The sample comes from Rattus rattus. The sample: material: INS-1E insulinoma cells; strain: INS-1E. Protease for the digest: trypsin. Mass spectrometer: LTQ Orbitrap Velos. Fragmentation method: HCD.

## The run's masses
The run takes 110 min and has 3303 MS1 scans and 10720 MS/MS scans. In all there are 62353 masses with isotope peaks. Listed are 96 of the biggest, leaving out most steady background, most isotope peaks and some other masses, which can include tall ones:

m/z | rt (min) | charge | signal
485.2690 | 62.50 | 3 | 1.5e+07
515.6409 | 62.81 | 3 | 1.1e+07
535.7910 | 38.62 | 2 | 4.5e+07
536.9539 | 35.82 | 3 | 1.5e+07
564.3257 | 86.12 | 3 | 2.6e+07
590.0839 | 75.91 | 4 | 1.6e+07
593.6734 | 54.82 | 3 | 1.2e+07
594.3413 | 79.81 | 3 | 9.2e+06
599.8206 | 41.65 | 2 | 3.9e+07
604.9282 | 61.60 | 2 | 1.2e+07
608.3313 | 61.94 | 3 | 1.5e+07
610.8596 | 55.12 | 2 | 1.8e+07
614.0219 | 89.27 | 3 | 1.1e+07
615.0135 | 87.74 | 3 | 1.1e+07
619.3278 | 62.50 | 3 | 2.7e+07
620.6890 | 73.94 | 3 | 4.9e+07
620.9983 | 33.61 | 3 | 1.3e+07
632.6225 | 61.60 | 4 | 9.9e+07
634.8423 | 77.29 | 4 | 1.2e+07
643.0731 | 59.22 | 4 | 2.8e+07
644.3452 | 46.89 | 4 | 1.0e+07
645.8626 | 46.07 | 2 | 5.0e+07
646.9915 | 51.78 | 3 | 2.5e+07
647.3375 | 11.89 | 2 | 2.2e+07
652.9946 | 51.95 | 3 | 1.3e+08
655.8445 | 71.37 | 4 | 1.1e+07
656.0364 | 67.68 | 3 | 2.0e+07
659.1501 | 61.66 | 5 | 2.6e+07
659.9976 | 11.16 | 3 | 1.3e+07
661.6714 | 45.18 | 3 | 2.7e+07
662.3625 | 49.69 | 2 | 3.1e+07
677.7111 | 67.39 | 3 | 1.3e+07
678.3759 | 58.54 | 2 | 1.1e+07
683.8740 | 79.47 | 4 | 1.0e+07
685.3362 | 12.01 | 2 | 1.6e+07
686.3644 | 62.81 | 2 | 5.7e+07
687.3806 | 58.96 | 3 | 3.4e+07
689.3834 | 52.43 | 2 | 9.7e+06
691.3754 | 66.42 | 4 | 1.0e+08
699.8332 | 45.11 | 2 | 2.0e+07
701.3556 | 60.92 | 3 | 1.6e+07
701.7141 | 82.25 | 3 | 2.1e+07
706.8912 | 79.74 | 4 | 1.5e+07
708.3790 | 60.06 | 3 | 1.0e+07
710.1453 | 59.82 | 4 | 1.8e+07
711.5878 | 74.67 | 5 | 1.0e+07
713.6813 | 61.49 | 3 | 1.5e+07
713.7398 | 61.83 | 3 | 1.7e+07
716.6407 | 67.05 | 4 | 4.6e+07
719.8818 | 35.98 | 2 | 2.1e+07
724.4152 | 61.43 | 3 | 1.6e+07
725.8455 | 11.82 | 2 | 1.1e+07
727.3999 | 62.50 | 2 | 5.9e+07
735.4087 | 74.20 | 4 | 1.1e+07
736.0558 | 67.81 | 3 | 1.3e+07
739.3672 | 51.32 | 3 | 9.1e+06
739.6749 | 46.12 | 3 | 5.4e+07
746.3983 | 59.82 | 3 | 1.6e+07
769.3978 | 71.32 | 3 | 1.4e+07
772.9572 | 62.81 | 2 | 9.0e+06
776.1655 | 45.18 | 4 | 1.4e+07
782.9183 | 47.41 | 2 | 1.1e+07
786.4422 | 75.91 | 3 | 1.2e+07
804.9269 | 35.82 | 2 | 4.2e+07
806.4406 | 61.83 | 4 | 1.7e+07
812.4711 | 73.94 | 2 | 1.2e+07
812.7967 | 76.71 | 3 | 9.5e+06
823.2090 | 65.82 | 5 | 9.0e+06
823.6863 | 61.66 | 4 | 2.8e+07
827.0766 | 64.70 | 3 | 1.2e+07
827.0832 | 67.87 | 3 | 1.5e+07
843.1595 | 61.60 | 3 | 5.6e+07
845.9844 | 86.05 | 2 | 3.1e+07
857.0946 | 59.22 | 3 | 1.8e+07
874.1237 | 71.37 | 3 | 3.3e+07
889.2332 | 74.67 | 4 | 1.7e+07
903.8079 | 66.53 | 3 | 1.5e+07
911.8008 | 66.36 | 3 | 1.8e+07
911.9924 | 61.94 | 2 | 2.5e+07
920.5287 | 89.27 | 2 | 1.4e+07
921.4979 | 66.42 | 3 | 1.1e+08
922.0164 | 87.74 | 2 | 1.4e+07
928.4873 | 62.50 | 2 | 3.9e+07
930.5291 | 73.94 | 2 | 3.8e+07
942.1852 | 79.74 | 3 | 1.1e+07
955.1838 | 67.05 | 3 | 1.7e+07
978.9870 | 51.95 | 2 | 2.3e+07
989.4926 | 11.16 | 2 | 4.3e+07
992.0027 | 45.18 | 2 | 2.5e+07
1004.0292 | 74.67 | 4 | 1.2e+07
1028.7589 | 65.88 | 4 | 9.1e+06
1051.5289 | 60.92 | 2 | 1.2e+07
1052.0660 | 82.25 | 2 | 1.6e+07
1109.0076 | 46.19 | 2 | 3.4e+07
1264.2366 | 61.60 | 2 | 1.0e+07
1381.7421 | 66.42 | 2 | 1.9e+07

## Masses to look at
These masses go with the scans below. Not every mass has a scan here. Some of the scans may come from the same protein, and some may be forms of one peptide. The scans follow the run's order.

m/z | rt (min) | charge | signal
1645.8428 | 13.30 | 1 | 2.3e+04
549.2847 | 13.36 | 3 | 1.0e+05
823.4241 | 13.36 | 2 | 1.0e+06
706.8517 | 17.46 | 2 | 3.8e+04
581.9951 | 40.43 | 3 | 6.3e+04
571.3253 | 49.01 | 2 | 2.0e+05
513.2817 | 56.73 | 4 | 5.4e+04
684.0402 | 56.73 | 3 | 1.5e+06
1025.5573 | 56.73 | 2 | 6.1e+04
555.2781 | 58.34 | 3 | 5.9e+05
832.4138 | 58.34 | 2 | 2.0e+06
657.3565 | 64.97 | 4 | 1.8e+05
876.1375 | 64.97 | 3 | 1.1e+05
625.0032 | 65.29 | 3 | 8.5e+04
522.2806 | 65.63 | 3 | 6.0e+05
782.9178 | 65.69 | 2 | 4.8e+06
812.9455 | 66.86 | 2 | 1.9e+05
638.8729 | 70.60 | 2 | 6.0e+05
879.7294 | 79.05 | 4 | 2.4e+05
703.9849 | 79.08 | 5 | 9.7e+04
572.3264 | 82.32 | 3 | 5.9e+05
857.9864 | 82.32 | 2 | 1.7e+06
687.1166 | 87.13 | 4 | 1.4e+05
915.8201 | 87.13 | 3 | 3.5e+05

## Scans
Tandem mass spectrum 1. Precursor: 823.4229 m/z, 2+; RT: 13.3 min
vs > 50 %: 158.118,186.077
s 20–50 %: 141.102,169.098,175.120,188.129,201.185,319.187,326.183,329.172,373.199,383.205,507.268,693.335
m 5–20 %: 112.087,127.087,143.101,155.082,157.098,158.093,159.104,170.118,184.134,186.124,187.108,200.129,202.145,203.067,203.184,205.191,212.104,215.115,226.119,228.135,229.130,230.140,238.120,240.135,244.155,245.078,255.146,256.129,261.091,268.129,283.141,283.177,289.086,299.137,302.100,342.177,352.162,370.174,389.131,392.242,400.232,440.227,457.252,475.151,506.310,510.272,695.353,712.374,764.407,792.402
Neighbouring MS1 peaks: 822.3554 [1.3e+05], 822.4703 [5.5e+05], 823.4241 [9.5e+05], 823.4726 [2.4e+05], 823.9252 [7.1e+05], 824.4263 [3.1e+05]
Putative IDs:
1. (itraq8)-SDEGVAAPASGGPAR - 99%
Protein: Bridge-like lipid transfer protein family member 3A (Bltp3a, A0A8I5ZTR4, Rattus norvegicus)
Fragment ions: 112.087 = immonium R-NH3, 158.093 = y1-NH3, 175.120 = y1, 212.104 = int. GGP, 226.119 = int. GPA, 228.135 = int. GVA, 229.130 = y2-NH3, 238.120 = int. PAS-H2O, 240.135 = int. AAP, 256.129 = int. PAS, 283.141 = int. GGPA, 299.137 = int. SGGP, 302.100 = int. DEG, 326.183 = y3-NH3, 370.174 = int. PASGG, 383.205 = y4-NH3, 392.242 = b1, 400.232 = y4, 440.227 = y5-NH3, 457.252 = y5, 507.268 = b2, 693.335 = b4, 695.353 = y8-NH3, 712.374 = y8, 764.407 = a5, 792.402 = b5

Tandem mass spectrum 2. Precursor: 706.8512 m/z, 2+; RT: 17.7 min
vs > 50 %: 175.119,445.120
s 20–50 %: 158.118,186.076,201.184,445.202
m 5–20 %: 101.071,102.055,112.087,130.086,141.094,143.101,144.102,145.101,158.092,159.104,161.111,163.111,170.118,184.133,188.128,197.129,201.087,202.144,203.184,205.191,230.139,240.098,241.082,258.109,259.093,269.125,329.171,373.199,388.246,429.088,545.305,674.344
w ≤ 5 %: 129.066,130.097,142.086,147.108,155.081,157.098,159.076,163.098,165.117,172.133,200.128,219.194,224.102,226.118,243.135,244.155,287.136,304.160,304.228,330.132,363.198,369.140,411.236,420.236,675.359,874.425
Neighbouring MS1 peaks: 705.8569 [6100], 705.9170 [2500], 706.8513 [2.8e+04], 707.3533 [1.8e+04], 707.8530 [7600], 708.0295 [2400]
Putative IDs:
1. (itraq8)-M(ox)SAEEQLER - 99%
Protein: Pleckstrin homology domain containing A7 (Plekha7, A0A8I6A1V7, Rattus norvegicus)
Fragment ions: 101.071 = immonium Q, 102.055 = immonium E, 112.087 = immonium R-NH3, 158.092 = y1-NH3, 175.119 = y1, 287.136 = y2-NH3, 304.160 = y2, 545.305 = y4, 674.344 = y5, 675.359 = b4-CH4SO, 874.425 = y7

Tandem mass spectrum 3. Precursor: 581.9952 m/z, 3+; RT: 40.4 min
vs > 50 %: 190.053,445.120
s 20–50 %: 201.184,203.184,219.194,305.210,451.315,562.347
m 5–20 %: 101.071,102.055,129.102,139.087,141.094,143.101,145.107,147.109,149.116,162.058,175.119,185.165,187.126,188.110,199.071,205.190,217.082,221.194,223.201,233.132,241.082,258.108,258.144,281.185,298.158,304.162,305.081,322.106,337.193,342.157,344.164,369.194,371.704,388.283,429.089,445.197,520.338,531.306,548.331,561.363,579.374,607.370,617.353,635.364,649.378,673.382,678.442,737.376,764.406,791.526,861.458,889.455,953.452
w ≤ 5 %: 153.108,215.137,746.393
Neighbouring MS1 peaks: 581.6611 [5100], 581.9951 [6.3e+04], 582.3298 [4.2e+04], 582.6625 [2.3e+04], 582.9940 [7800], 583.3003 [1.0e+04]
Putative IDs: no confident match

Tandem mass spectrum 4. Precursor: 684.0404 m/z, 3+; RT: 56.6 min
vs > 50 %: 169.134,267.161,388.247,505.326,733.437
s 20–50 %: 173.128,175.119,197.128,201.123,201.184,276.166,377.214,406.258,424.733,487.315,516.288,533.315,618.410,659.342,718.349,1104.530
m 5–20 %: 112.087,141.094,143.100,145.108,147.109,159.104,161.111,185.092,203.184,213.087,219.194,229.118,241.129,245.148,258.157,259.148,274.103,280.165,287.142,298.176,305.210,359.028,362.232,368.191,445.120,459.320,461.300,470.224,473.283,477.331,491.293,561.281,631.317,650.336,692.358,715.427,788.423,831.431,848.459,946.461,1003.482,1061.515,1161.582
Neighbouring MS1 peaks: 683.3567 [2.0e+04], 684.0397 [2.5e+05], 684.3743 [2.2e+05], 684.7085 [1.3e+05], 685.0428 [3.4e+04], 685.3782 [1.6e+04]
Putative IDs:
1. (itraq8)-TVLDPVTGDLSDTRTR - 99%
Protein: Splicing factor 3B subunit 3 (Sf3b3, E9PT66, Rattus norvegicus)
Fragment ions: 112.087 = immonium R-NH3, 169.134 = int. PV-CO, 173.128 = int. VT-CO, 175.119 = y1, 185.092 = int. DP-CO, 197.128 = int. PV, 201.123 = int. VT, 213.087 = int. DP, 229.118 = int. LD, 258.157 = y2-H2O, 267.161 = y4++, 274.103 = int. TGD, 276.166 = y2, 280.165 = int. PVT-H2O, 298.176 = int. PVT, 305.210 = tag ion, 368.191 = y6++, 406.258 = b1, 424.733 = y7++, 470.224 = int. PVTGD, 477.331 = a2, 487.315 = b2-H2O, 505.326 = b2, 516.288 = y4-NH3, 533.315 = y4, 561.281 = y10++, 618.410 = b3, 631.317 = y5-NH3, 650.336 = y12-H2O++, 659.342 = y12++, 715.427 = b4-H2O, 718.349 = y6-NH3, 733.437 = b4, 831.431 = y7-NH3, 848.459 = y7, 946.461 = y8-NH3, 1003.482 = y9-NH3, 1104.530 = y10-NH3

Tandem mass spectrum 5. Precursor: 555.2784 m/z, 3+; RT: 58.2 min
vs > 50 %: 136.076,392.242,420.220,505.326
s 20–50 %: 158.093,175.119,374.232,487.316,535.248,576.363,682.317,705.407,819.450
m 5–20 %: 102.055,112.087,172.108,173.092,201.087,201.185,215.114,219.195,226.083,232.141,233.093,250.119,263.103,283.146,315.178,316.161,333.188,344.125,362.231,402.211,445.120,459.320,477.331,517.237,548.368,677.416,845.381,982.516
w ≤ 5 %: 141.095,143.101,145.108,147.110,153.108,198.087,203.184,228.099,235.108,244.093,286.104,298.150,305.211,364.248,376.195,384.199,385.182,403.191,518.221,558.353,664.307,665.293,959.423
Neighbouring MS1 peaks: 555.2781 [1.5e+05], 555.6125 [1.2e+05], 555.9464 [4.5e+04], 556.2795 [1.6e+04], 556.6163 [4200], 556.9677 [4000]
Putative IDs:
1. (itraq8)-SLAENYFDSTGR - 99%
Protein: Glutathione S-transferase LANCL1 (Lancl1, Q9QX69, Rattus norvegicus)
Fragment ions: 102.055 = immonium E, 112.087 = immonium R-NH3, 136.076 = immonium Y, 158.093 = y1-NH3, 173.092 = int. AE-CO, 175.119 = y1, 201.087 = int. AE, 215.114 = y2-NH3, 226.083 = int. EN-H2O, 232.141 = y2, 235.108 = int. FD-CO, 244.093 = int. EN, 263.103 = int. FD, 305.211 = tag ion, 315.178 = y3-H2O, 316.161 = y3-NH3, 333.188 = y3, 364.248 = a1, 392.242 = b1, 402.211 = y4-H2O, 403.191 = y4-NH3, 420.220 = y4, 477.331 = a2, 487.316 = b2-H2O, 505.326 = b2, 517.237 = y5-H2O, 518.221 = y5-NH3, 535.248 = y5, 548.368 = a3, 558.353 = b3-H2O, 576.363 = b3, 664.307 = y6-H2O, 665.293 = y6-NH3, 677.416 = a4, 682.317 = y6, 705.407 = b4, 819.450 = b5, 845.381 = y7, 959.423 = y8, 982.516 = b6

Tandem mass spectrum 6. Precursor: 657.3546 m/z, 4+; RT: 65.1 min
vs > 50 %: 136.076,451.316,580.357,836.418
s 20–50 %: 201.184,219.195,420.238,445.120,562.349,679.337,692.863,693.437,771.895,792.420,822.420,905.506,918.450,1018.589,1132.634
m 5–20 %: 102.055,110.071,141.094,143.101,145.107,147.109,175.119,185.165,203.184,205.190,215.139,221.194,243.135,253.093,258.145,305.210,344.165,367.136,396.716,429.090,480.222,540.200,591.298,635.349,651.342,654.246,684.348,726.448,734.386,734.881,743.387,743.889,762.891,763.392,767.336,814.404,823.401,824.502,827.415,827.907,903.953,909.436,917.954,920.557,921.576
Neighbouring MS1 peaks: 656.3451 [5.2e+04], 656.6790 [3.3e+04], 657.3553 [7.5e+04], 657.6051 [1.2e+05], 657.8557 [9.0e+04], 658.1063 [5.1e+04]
Putative IDs:
1. (itraq8)-DC(cam)VLIINHDTGEYVLEK(itraq8) - 99%
Protein: ELL associated factor 1 (Predicted) (Eaf1, A6KFY7, Rattus norvegicus)
Fragment ions: 102.055 = immonium E, 110.071 = immonium H, 136.076 = immonium Y, 215.139 = int. LE-CO, 243.135 = int. LE, 253.093 = int. HD, 305.210 = tag ion, 367.136 = int. NHD, 420.238 = b1, 451.316 = y1, 480.222 = int. INHD, 562.349 = y2-H2O, 580.357 = y2, 635.349 = b8++, 651.342 = a3, 679.337 = b3, 684.348 = b9-NH3++, 692.863 = b9++, 693.437 = y3, 734.386 = b10-H2O++, 734.881 = b10-H2O++ 13C, 743.387 = b10++, 743.889 = b10++ 13C, 762.891 = b11-H2O++, 763.392 = b11-NH3++, 771.895 = b11++, 792.420 = b4, 827.415 = b12-H2O++, 827.907 = b12-NH3++, 836.418 = b12++, 905.506 = b5, 909.436 = b13-NH3++, 917.954 = b13++, 918.450 = b13++ 13C, 1018.589 = b6, 1132.634 = b7

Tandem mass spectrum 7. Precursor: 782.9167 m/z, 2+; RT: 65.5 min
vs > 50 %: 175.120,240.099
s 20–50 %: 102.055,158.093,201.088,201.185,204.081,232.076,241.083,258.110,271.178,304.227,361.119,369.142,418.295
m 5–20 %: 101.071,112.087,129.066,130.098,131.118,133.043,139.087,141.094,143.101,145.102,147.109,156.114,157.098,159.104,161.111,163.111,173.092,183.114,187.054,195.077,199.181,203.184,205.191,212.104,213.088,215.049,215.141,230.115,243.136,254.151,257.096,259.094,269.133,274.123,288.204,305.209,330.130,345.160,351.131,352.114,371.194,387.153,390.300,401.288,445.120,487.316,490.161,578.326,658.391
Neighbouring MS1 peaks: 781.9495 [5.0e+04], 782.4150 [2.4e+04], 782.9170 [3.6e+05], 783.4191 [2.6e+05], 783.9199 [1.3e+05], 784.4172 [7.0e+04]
Putative IDs:
1. (itraq8)-LC(cam)AEEQELLR - 95%
2. (itraq8)-WSGDTPSELLR - 5%
Protein: CDC16 cell division cycle 16 homolog (S. cerevisiae) (Cdc16, Q4V884, Rattus norvegicus)
Fragment ions for the leading candidate: 101.071 = immonium Q, 102.055 = immonium E, 112.087 = immonium R-NH3, 133.043 = immonium C(cam), 158.093 = y1-NH3, 175.120 = y1, 271.178 = y2-NH3, 288.204 = y2, 305.209 = tag ion, 330.130 = int. AEE, 361.119 = int. C(cam)AE, 369.142 = int. EEQ-H2O, 371.194 = int. QEL, 387.153 = int. EEQ, 390.300 = a1, 401.288 = y3, 418.295 = b1, 490.161 = int. C(cam)AEE, 578.326 = b2, 658.391 = y5

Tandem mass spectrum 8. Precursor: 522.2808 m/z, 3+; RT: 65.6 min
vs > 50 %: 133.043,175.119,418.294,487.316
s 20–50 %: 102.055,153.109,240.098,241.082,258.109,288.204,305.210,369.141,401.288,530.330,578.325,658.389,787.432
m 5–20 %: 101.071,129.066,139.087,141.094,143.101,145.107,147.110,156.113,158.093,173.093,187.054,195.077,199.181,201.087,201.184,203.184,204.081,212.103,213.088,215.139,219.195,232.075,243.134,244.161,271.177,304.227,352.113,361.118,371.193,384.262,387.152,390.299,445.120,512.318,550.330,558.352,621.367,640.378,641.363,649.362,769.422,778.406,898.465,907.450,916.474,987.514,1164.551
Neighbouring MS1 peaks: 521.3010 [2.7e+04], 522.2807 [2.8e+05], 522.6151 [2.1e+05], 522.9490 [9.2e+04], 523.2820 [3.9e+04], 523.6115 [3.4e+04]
The same neutral mass as scan 7, at another charge and at about the same time. Recurring here: that scan's b1, b2, y1, y2, y3 and y5.
Putative IDs:
1. (itraq8)-LC(cam)AEEQELLR - 99%
Protein: CDC16 cell division cycle 16 homolog (S. cerevisiae) (Cdc16, Q4V884, Rattus norvegicus)
Fragment ions: 101.071 = immonium Q, 102.055 = immonium E, 133.043 = immonium C(cam), 158.093 = y1-NH3, 173.093 = int. AE-CO, 175.119 = y1, 201.087 = int. AE, 204.081 = int. C(cam)A-CO, 215.139 = int. EL-CO, 232.075 = int. C(cam)A, 240.098 = int. EQ-H2O, 243.134 = int. EL, 258.109 = int. EQ, 271.177 = y2-NH3, 288.204 = y2, 305.210 = tag ion, 361.118 = int. C(cam)AE, 369.141 = int. EEQ-H2O, 371.193 = int. QEL, 384.262 = y3-NH3, 387.152 = int. EEQ, 390.299 = a1, 401.288 = y3, 418.294 = b1, 512.318 = y4-H2O, 530.330 = y4, 550.330 = a2, 578.325 = b2, 621.367 = a3, 640.378 = y5-H2O, 641.363 = y5-NH3, 649.362 = b3, 658.389 = y5, 769.422 = y6-H2O, 778.406 = b4, 787.432 = y6, 898.465 = y7-H2O, 907.450 = b5, 916.474 = y7, 987.514 = y8, 1164.551 = b7

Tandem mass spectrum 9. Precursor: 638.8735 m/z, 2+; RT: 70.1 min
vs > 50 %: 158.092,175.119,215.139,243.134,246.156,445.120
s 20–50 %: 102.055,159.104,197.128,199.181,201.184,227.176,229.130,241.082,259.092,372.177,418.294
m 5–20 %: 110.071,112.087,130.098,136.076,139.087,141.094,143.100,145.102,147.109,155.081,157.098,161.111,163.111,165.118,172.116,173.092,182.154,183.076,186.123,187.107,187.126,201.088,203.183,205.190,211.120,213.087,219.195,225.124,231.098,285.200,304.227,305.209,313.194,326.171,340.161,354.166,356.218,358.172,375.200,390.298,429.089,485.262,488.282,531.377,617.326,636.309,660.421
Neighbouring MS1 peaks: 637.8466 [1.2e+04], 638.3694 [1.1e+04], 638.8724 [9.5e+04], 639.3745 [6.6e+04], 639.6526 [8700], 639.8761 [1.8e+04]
Putative IDs:
1. (itraq8)-ILEEIEAR - 99%
Protein: GC-rich sequence DNA-binding factor 2 (Gcfc2, A0A8I6AVA2, Rattus norvegicus)
Fragment ions: 102.055 = immonium E, 112.087 = immonium R-NH3, 158.092 = y1-NH3, 175.119 = y1, 229.130 = y2-NH3, 246.156 = y2, 305.209 = tag ion, 354.166 = int. LEE-H2O, 358.172 = y3-NH3, 372.177 = int. LEE, 375.200 = y3, 390.298 = a1, 418.294 = b1, 485.262 = int. LEEI, 488.282 = y4, 531.377 = b2, 617.326 = y5, 660.421 = b3

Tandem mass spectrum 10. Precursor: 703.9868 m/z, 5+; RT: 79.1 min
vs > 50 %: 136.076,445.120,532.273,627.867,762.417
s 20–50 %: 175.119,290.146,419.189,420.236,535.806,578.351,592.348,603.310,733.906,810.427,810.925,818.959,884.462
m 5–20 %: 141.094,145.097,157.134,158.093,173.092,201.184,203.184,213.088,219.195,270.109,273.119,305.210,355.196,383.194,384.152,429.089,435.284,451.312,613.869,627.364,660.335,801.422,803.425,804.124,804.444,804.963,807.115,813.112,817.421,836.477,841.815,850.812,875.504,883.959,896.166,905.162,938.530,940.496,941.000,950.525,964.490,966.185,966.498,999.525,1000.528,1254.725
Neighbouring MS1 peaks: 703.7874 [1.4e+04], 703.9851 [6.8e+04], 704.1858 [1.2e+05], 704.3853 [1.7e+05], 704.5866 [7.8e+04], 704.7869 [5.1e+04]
Putative IDs:
1. (itraq8)-DK(itraq8)W(diox)LAPDGLIFPDRATLYVTAIEDR - 90%
Protein: Protein arginine N-methyltransferase 1 (Prmt1, Q63009, Rattus norvegicus)
Fragment ions: 136.076 = immonium Y, 145.097 = int. AT-CO, 158.093 = y1-NH3, 173.092 = int. AT, 175.119 = y1, 213.088 = int. PD, 270.109 = int. PDG, 273.119 = y2-NH3, 290.146 = y2, 305.210 = tag ion, 383.194 = int. PDGL, 419.189 = y3, 420.236 = b1, 532.273 = y4, 535.806 = b3++, 592.348 = b4++, 603.310 = y5, 627.867 = b5++, 733.906 = b7++, 762.417 = b8++, 801.422 = y14-H2O++, 803.425 = y7, 810.427 = y14++, 810.925 = y14++ 13C, 813.112 = b16+++, 818.959 = b9++, 850.812 = b17+++, 875.504 = b10++, 883.959 = y15++, 884.462 = y15++ 13C, 905.162 = b18+++, 940.496 = y16++, 966.498 = y8, 1254.725 = b5

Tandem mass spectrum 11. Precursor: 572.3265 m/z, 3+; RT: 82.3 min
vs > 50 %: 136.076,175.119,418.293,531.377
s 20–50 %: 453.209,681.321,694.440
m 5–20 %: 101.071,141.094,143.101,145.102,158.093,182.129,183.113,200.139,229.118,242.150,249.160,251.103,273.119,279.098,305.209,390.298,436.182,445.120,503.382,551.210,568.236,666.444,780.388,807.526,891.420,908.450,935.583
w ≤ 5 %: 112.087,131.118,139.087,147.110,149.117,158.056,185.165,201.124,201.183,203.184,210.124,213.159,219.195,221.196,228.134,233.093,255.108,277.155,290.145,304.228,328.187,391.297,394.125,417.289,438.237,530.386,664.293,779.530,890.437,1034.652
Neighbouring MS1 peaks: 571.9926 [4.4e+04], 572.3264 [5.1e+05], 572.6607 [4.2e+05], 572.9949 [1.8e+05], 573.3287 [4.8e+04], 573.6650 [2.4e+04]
Putative IDs:
1. (itraq8)-ILYLQVLDYDR - 99%
Protein: Synaptotagmin-7 (Syt7, Q62747, Rattus norvegicus)
Fragment ions: 101.071 = immonium Q, 112.087 = immonium R-NH3, 136.076 = immonium Y, 158.093 = y1-NH3, 175.119 = y1, 185.165 = int. VL-CO, 200.139 = int. QV-CO, 201.124 = int. LD-CO, 213.159 = int. VL, 228.134 = int. QV, 229.118 = int. LD, 242.150 = int. LQ, 249.160 = int. LY-CO, 251.103 = int. DY-CO, 273.119 = y2-NH3, 277.155 = int. LY, 279.098 = int. DY, 290.145 = y2, 305.209 = tag ion, 328.187 = int. VLD, 390.298 = a1, 391.297 = a1 13C, 394.125 = int. DYD, 418.293 = b1, 436.182 = y3-NH3, 453.209 = y3, 503.382 = a2, 531.377 = b2, 551.210 = y4-NH3, 568.236 = y4, 664.293 = y5-NH3, 666.444 = a3, 681.321 = y5, 694.440 = b3, 779.530 = a4, 780.388 = y6, 807.526 = b4, 890.437 = y7-H2O, 891.420 = y7-NH3, 908.450 = y7, 935.583 = b5, 1034.652 = b6

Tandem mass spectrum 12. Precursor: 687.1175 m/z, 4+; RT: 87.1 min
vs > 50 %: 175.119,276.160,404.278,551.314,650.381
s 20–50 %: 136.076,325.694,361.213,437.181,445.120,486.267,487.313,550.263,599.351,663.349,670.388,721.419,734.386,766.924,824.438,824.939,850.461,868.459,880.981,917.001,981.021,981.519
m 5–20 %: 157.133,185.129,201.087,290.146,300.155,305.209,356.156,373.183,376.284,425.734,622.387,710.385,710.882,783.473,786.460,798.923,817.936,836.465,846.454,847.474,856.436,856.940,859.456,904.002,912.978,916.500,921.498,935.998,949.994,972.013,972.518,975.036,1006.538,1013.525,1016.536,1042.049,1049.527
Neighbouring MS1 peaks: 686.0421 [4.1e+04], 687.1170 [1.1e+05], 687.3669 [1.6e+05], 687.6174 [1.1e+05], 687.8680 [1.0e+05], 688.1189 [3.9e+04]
Putative IDs:
1. (itraq8)-VM(ox)VAEALDISRETYLAILM(ox)DR - 99%
Protein: Succinate--CoA ligase [GDP-forming] subunit beta, mitochondrial (Suclg2, A0A8I6AHY6, Rattus norvegicus)
Fragment ions: 136.076 = immonium Y, 157.133 = int. AL-CO, 175.119 = y1, 185.129 = int. AL, 201.087 = int. AE, 290.146 = y2, 300.155 = int. VAE, 305.209 = tag ion, 373.183 = y3-CH4SO, 376.284 = a1, 404.278 = b1, 437.181 = y3, 486.267 = y4-CH4SO, 487.313 = b2-CH4SO, 550.263 = y4, 551.314 = b2, 599.351 = y5-CH4SO, 622.387 = a3, 650.381 = b3, 663.349 = y5, 670.388 = y6-CH4SO, 721.419 = b4, 734.386 = y6, 766.924 = y13-CH4SO++, 783.473 = y7-CH4SO, 786.460 = b5-CH4SO, 798.923 = y13++, 817.936 = b12++, 824.438 = y14-CH4SO++, 824.939 = y14-CH4SO++ 13C, 847.474 = y7, 850.461 = b5, 856.436 = y14++, 856.940 = y14++ 13C, 859.456 = b13-H2O++, 868.459 = b13++, 880.981 = y15-CH4SO++, 912.978 = y15++, 921.498 = b6, 949.994 = b14++, 1006.538 = b15++, 1042.049 = b16++

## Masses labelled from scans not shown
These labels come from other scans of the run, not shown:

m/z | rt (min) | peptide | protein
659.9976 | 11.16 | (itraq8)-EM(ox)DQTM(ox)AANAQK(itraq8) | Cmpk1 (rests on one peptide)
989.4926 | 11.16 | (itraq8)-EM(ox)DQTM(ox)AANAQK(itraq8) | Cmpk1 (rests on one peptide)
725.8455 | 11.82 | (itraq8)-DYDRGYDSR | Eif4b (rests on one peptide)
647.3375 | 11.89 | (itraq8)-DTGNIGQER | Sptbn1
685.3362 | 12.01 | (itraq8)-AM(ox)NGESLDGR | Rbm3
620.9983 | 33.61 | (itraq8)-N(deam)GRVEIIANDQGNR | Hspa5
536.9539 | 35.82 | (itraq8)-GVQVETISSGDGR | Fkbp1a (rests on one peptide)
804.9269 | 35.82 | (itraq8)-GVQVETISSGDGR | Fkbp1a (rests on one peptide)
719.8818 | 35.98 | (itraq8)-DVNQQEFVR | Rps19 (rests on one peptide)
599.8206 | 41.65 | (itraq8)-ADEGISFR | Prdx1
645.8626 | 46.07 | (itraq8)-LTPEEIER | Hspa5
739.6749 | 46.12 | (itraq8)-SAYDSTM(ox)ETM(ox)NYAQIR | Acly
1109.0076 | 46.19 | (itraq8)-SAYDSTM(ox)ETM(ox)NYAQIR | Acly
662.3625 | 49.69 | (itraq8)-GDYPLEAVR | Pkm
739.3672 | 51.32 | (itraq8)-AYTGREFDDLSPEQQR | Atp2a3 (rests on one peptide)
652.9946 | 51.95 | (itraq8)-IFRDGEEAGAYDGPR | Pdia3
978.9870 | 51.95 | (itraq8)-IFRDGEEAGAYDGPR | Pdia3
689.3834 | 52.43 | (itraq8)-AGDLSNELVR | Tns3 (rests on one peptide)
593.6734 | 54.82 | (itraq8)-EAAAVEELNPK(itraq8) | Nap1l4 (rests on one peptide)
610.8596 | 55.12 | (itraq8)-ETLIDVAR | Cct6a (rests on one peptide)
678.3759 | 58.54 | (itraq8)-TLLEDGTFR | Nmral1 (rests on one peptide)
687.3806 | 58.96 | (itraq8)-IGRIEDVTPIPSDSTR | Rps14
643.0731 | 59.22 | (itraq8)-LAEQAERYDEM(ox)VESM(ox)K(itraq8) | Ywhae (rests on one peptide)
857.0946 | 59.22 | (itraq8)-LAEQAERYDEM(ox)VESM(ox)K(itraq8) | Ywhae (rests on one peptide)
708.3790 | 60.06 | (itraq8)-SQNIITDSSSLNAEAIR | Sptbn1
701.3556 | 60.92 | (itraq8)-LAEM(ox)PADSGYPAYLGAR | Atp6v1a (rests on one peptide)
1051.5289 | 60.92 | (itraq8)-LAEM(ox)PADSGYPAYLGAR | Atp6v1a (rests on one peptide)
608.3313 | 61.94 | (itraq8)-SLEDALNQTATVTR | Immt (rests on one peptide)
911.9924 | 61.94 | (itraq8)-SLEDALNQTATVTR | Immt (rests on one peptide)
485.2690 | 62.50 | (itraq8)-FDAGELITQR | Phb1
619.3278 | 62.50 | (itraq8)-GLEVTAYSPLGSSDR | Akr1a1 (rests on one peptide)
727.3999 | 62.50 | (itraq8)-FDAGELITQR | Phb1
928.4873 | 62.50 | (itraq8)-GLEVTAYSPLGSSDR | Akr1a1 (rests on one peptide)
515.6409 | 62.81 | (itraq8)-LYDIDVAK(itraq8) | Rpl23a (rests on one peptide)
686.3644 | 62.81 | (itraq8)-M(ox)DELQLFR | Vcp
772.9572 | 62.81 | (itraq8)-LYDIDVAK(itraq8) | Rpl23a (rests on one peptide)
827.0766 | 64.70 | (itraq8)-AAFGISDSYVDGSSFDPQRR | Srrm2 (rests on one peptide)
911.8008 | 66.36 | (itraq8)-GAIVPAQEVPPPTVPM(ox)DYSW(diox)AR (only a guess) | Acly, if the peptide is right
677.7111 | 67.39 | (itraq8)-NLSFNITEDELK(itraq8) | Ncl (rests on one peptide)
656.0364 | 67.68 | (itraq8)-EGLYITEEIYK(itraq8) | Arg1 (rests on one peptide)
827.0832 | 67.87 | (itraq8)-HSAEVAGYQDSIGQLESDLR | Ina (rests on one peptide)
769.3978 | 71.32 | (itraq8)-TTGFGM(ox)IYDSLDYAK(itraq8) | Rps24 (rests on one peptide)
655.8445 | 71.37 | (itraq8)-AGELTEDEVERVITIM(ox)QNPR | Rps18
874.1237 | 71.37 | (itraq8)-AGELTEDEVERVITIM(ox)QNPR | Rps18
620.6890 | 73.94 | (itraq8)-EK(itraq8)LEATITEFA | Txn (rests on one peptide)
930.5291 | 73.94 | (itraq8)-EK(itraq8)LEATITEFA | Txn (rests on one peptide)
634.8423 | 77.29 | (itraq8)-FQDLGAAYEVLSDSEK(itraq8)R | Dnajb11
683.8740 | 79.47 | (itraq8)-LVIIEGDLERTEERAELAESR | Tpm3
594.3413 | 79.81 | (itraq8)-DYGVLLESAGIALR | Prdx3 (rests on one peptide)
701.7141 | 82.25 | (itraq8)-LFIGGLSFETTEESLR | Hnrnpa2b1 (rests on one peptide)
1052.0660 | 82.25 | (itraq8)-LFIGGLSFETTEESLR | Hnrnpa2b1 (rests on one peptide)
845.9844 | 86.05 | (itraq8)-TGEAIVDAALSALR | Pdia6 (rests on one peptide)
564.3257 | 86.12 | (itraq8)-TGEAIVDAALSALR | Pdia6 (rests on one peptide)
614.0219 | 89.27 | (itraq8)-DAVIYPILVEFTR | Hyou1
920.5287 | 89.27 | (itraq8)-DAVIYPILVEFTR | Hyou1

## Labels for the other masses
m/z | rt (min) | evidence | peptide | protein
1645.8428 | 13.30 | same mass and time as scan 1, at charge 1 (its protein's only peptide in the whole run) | (itraq8)-SDEGVAAPASGGPAR | Bltp3a (rests on one peptide)
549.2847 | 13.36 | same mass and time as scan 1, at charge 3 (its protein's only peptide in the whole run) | (itraq8)-SDEGVAAPASGGPAR | Bltp3a (rests on one peptide)
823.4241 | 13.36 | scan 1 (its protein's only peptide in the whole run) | (itraq8)-SDEGVAAPASGGPAR | Bltp3a (rests on one peptide)
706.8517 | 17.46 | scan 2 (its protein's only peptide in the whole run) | (itraq8)-M(ox)SAEEQLER | Plekha7 (rests on one peptide)
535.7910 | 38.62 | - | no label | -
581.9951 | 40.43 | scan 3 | no label | -
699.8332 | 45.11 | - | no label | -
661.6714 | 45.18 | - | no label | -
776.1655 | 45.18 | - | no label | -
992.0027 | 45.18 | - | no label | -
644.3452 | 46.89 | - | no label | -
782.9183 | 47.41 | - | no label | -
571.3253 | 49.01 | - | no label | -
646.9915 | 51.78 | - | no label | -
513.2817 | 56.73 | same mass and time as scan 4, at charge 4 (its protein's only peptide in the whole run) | (itraq8)-TVLDPVTGDLSDTRTR | Sf3b3 (rests on one peptide)
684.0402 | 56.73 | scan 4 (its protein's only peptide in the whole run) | (itraq8)-TVLDPVTGDLSDTRTR | Sf3b3 (rests on one peptide)
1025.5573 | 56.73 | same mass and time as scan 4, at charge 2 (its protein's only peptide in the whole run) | (itraq8)-TVLDPVTGDLSDTRTR | Sf3b3 (rests on one peptide)
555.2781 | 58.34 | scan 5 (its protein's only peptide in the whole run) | (itraq8)-SLAENYFDSTGR | Lancl1 (rests on one peptide)
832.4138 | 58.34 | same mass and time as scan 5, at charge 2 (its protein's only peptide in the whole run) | (itraq8)-SLAENYFDSTGR | Lancl1 (rests on one peptide)
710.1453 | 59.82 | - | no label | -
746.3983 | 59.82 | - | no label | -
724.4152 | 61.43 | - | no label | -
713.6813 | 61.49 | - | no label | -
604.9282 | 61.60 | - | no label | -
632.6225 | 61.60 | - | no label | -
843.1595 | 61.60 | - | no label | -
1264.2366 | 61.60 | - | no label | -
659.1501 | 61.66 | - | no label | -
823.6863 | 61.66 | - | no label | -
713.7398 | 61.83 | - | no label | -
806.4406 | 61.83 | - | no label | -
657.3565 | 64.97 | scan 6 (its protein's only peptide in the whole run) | (itraq8)-DC(cam)VLIINHDTGEYVLEK(itraq8) | Eaf1 (rests on one peptide)
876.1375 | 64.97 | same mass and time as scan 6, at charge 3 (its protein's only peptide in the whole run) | (itraq8)-DC(cam)VLIINHDTGEYVLEK(itraq8) | Eaf1 (rests on one peptide)
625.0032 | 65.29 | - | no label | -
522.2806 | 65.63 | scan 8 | (itraq8)-LC(cam)AEEQELLR | Cdc16
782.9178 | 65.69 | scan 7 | (itraq8)-LC(cam)AEEQELLR | Cdc16
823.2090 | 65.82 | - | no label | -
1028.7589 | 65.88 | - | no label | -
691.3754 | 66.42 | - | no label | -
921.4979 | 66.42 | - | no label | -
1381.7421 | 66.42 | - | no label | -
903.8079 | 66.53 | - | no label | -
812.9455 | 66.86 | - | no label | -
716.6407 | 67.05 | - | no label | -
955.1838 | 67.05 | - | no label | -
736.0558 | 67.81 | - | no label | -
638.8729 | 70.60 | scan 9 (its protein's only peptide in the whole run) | (itraq8)-ILEEIEAR | Gcfc2 (rests on one peptide)
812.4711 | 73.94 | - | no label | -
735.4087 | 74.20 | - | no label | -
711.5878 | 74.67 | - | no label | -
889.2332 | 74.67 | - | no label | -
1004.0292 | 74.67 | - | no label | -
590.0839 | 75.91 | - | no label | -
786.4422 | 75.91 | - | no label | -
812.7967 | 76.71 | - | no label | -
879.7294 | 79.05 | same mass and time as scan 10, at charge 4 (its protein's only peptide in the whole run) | (itraq8)-DK(itraq8)W(diox)LAPDGLIFPDRATLYVTAIEDR | Prmt1 (rests on one peptide)
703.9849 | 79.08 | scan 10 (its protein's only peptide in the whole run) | (itraq8)-DK(itraq8)W(diox)LAPDGLIFPDRATLYVTAIEDR | Prmt1 (rests on one peptide)
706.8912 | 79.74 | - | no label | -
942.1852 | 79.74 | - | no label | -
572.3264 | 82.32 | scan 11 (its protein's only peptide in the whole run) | (itraq8)-ILYLQVLDYDR | Syt7 (rests on one peptide)
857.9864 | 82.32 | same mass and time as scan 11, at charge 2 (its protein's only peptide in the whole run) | (itraq8)-ILYLQVLDYDR | Syt7 (rests on one peptide)
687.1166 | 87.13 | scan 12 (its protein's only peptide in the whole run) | (itraq8)-VM(ox)VAEALDISRETYLAILM(ox)DR | Suclg2 (rests on one peptide)
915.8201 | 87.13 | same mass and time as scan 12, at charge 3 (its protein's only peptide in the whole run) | (itraq8)-VM(ox)VAEALDISRETYLAILM(ox)DR | Suclg2 (rests on one peptide)
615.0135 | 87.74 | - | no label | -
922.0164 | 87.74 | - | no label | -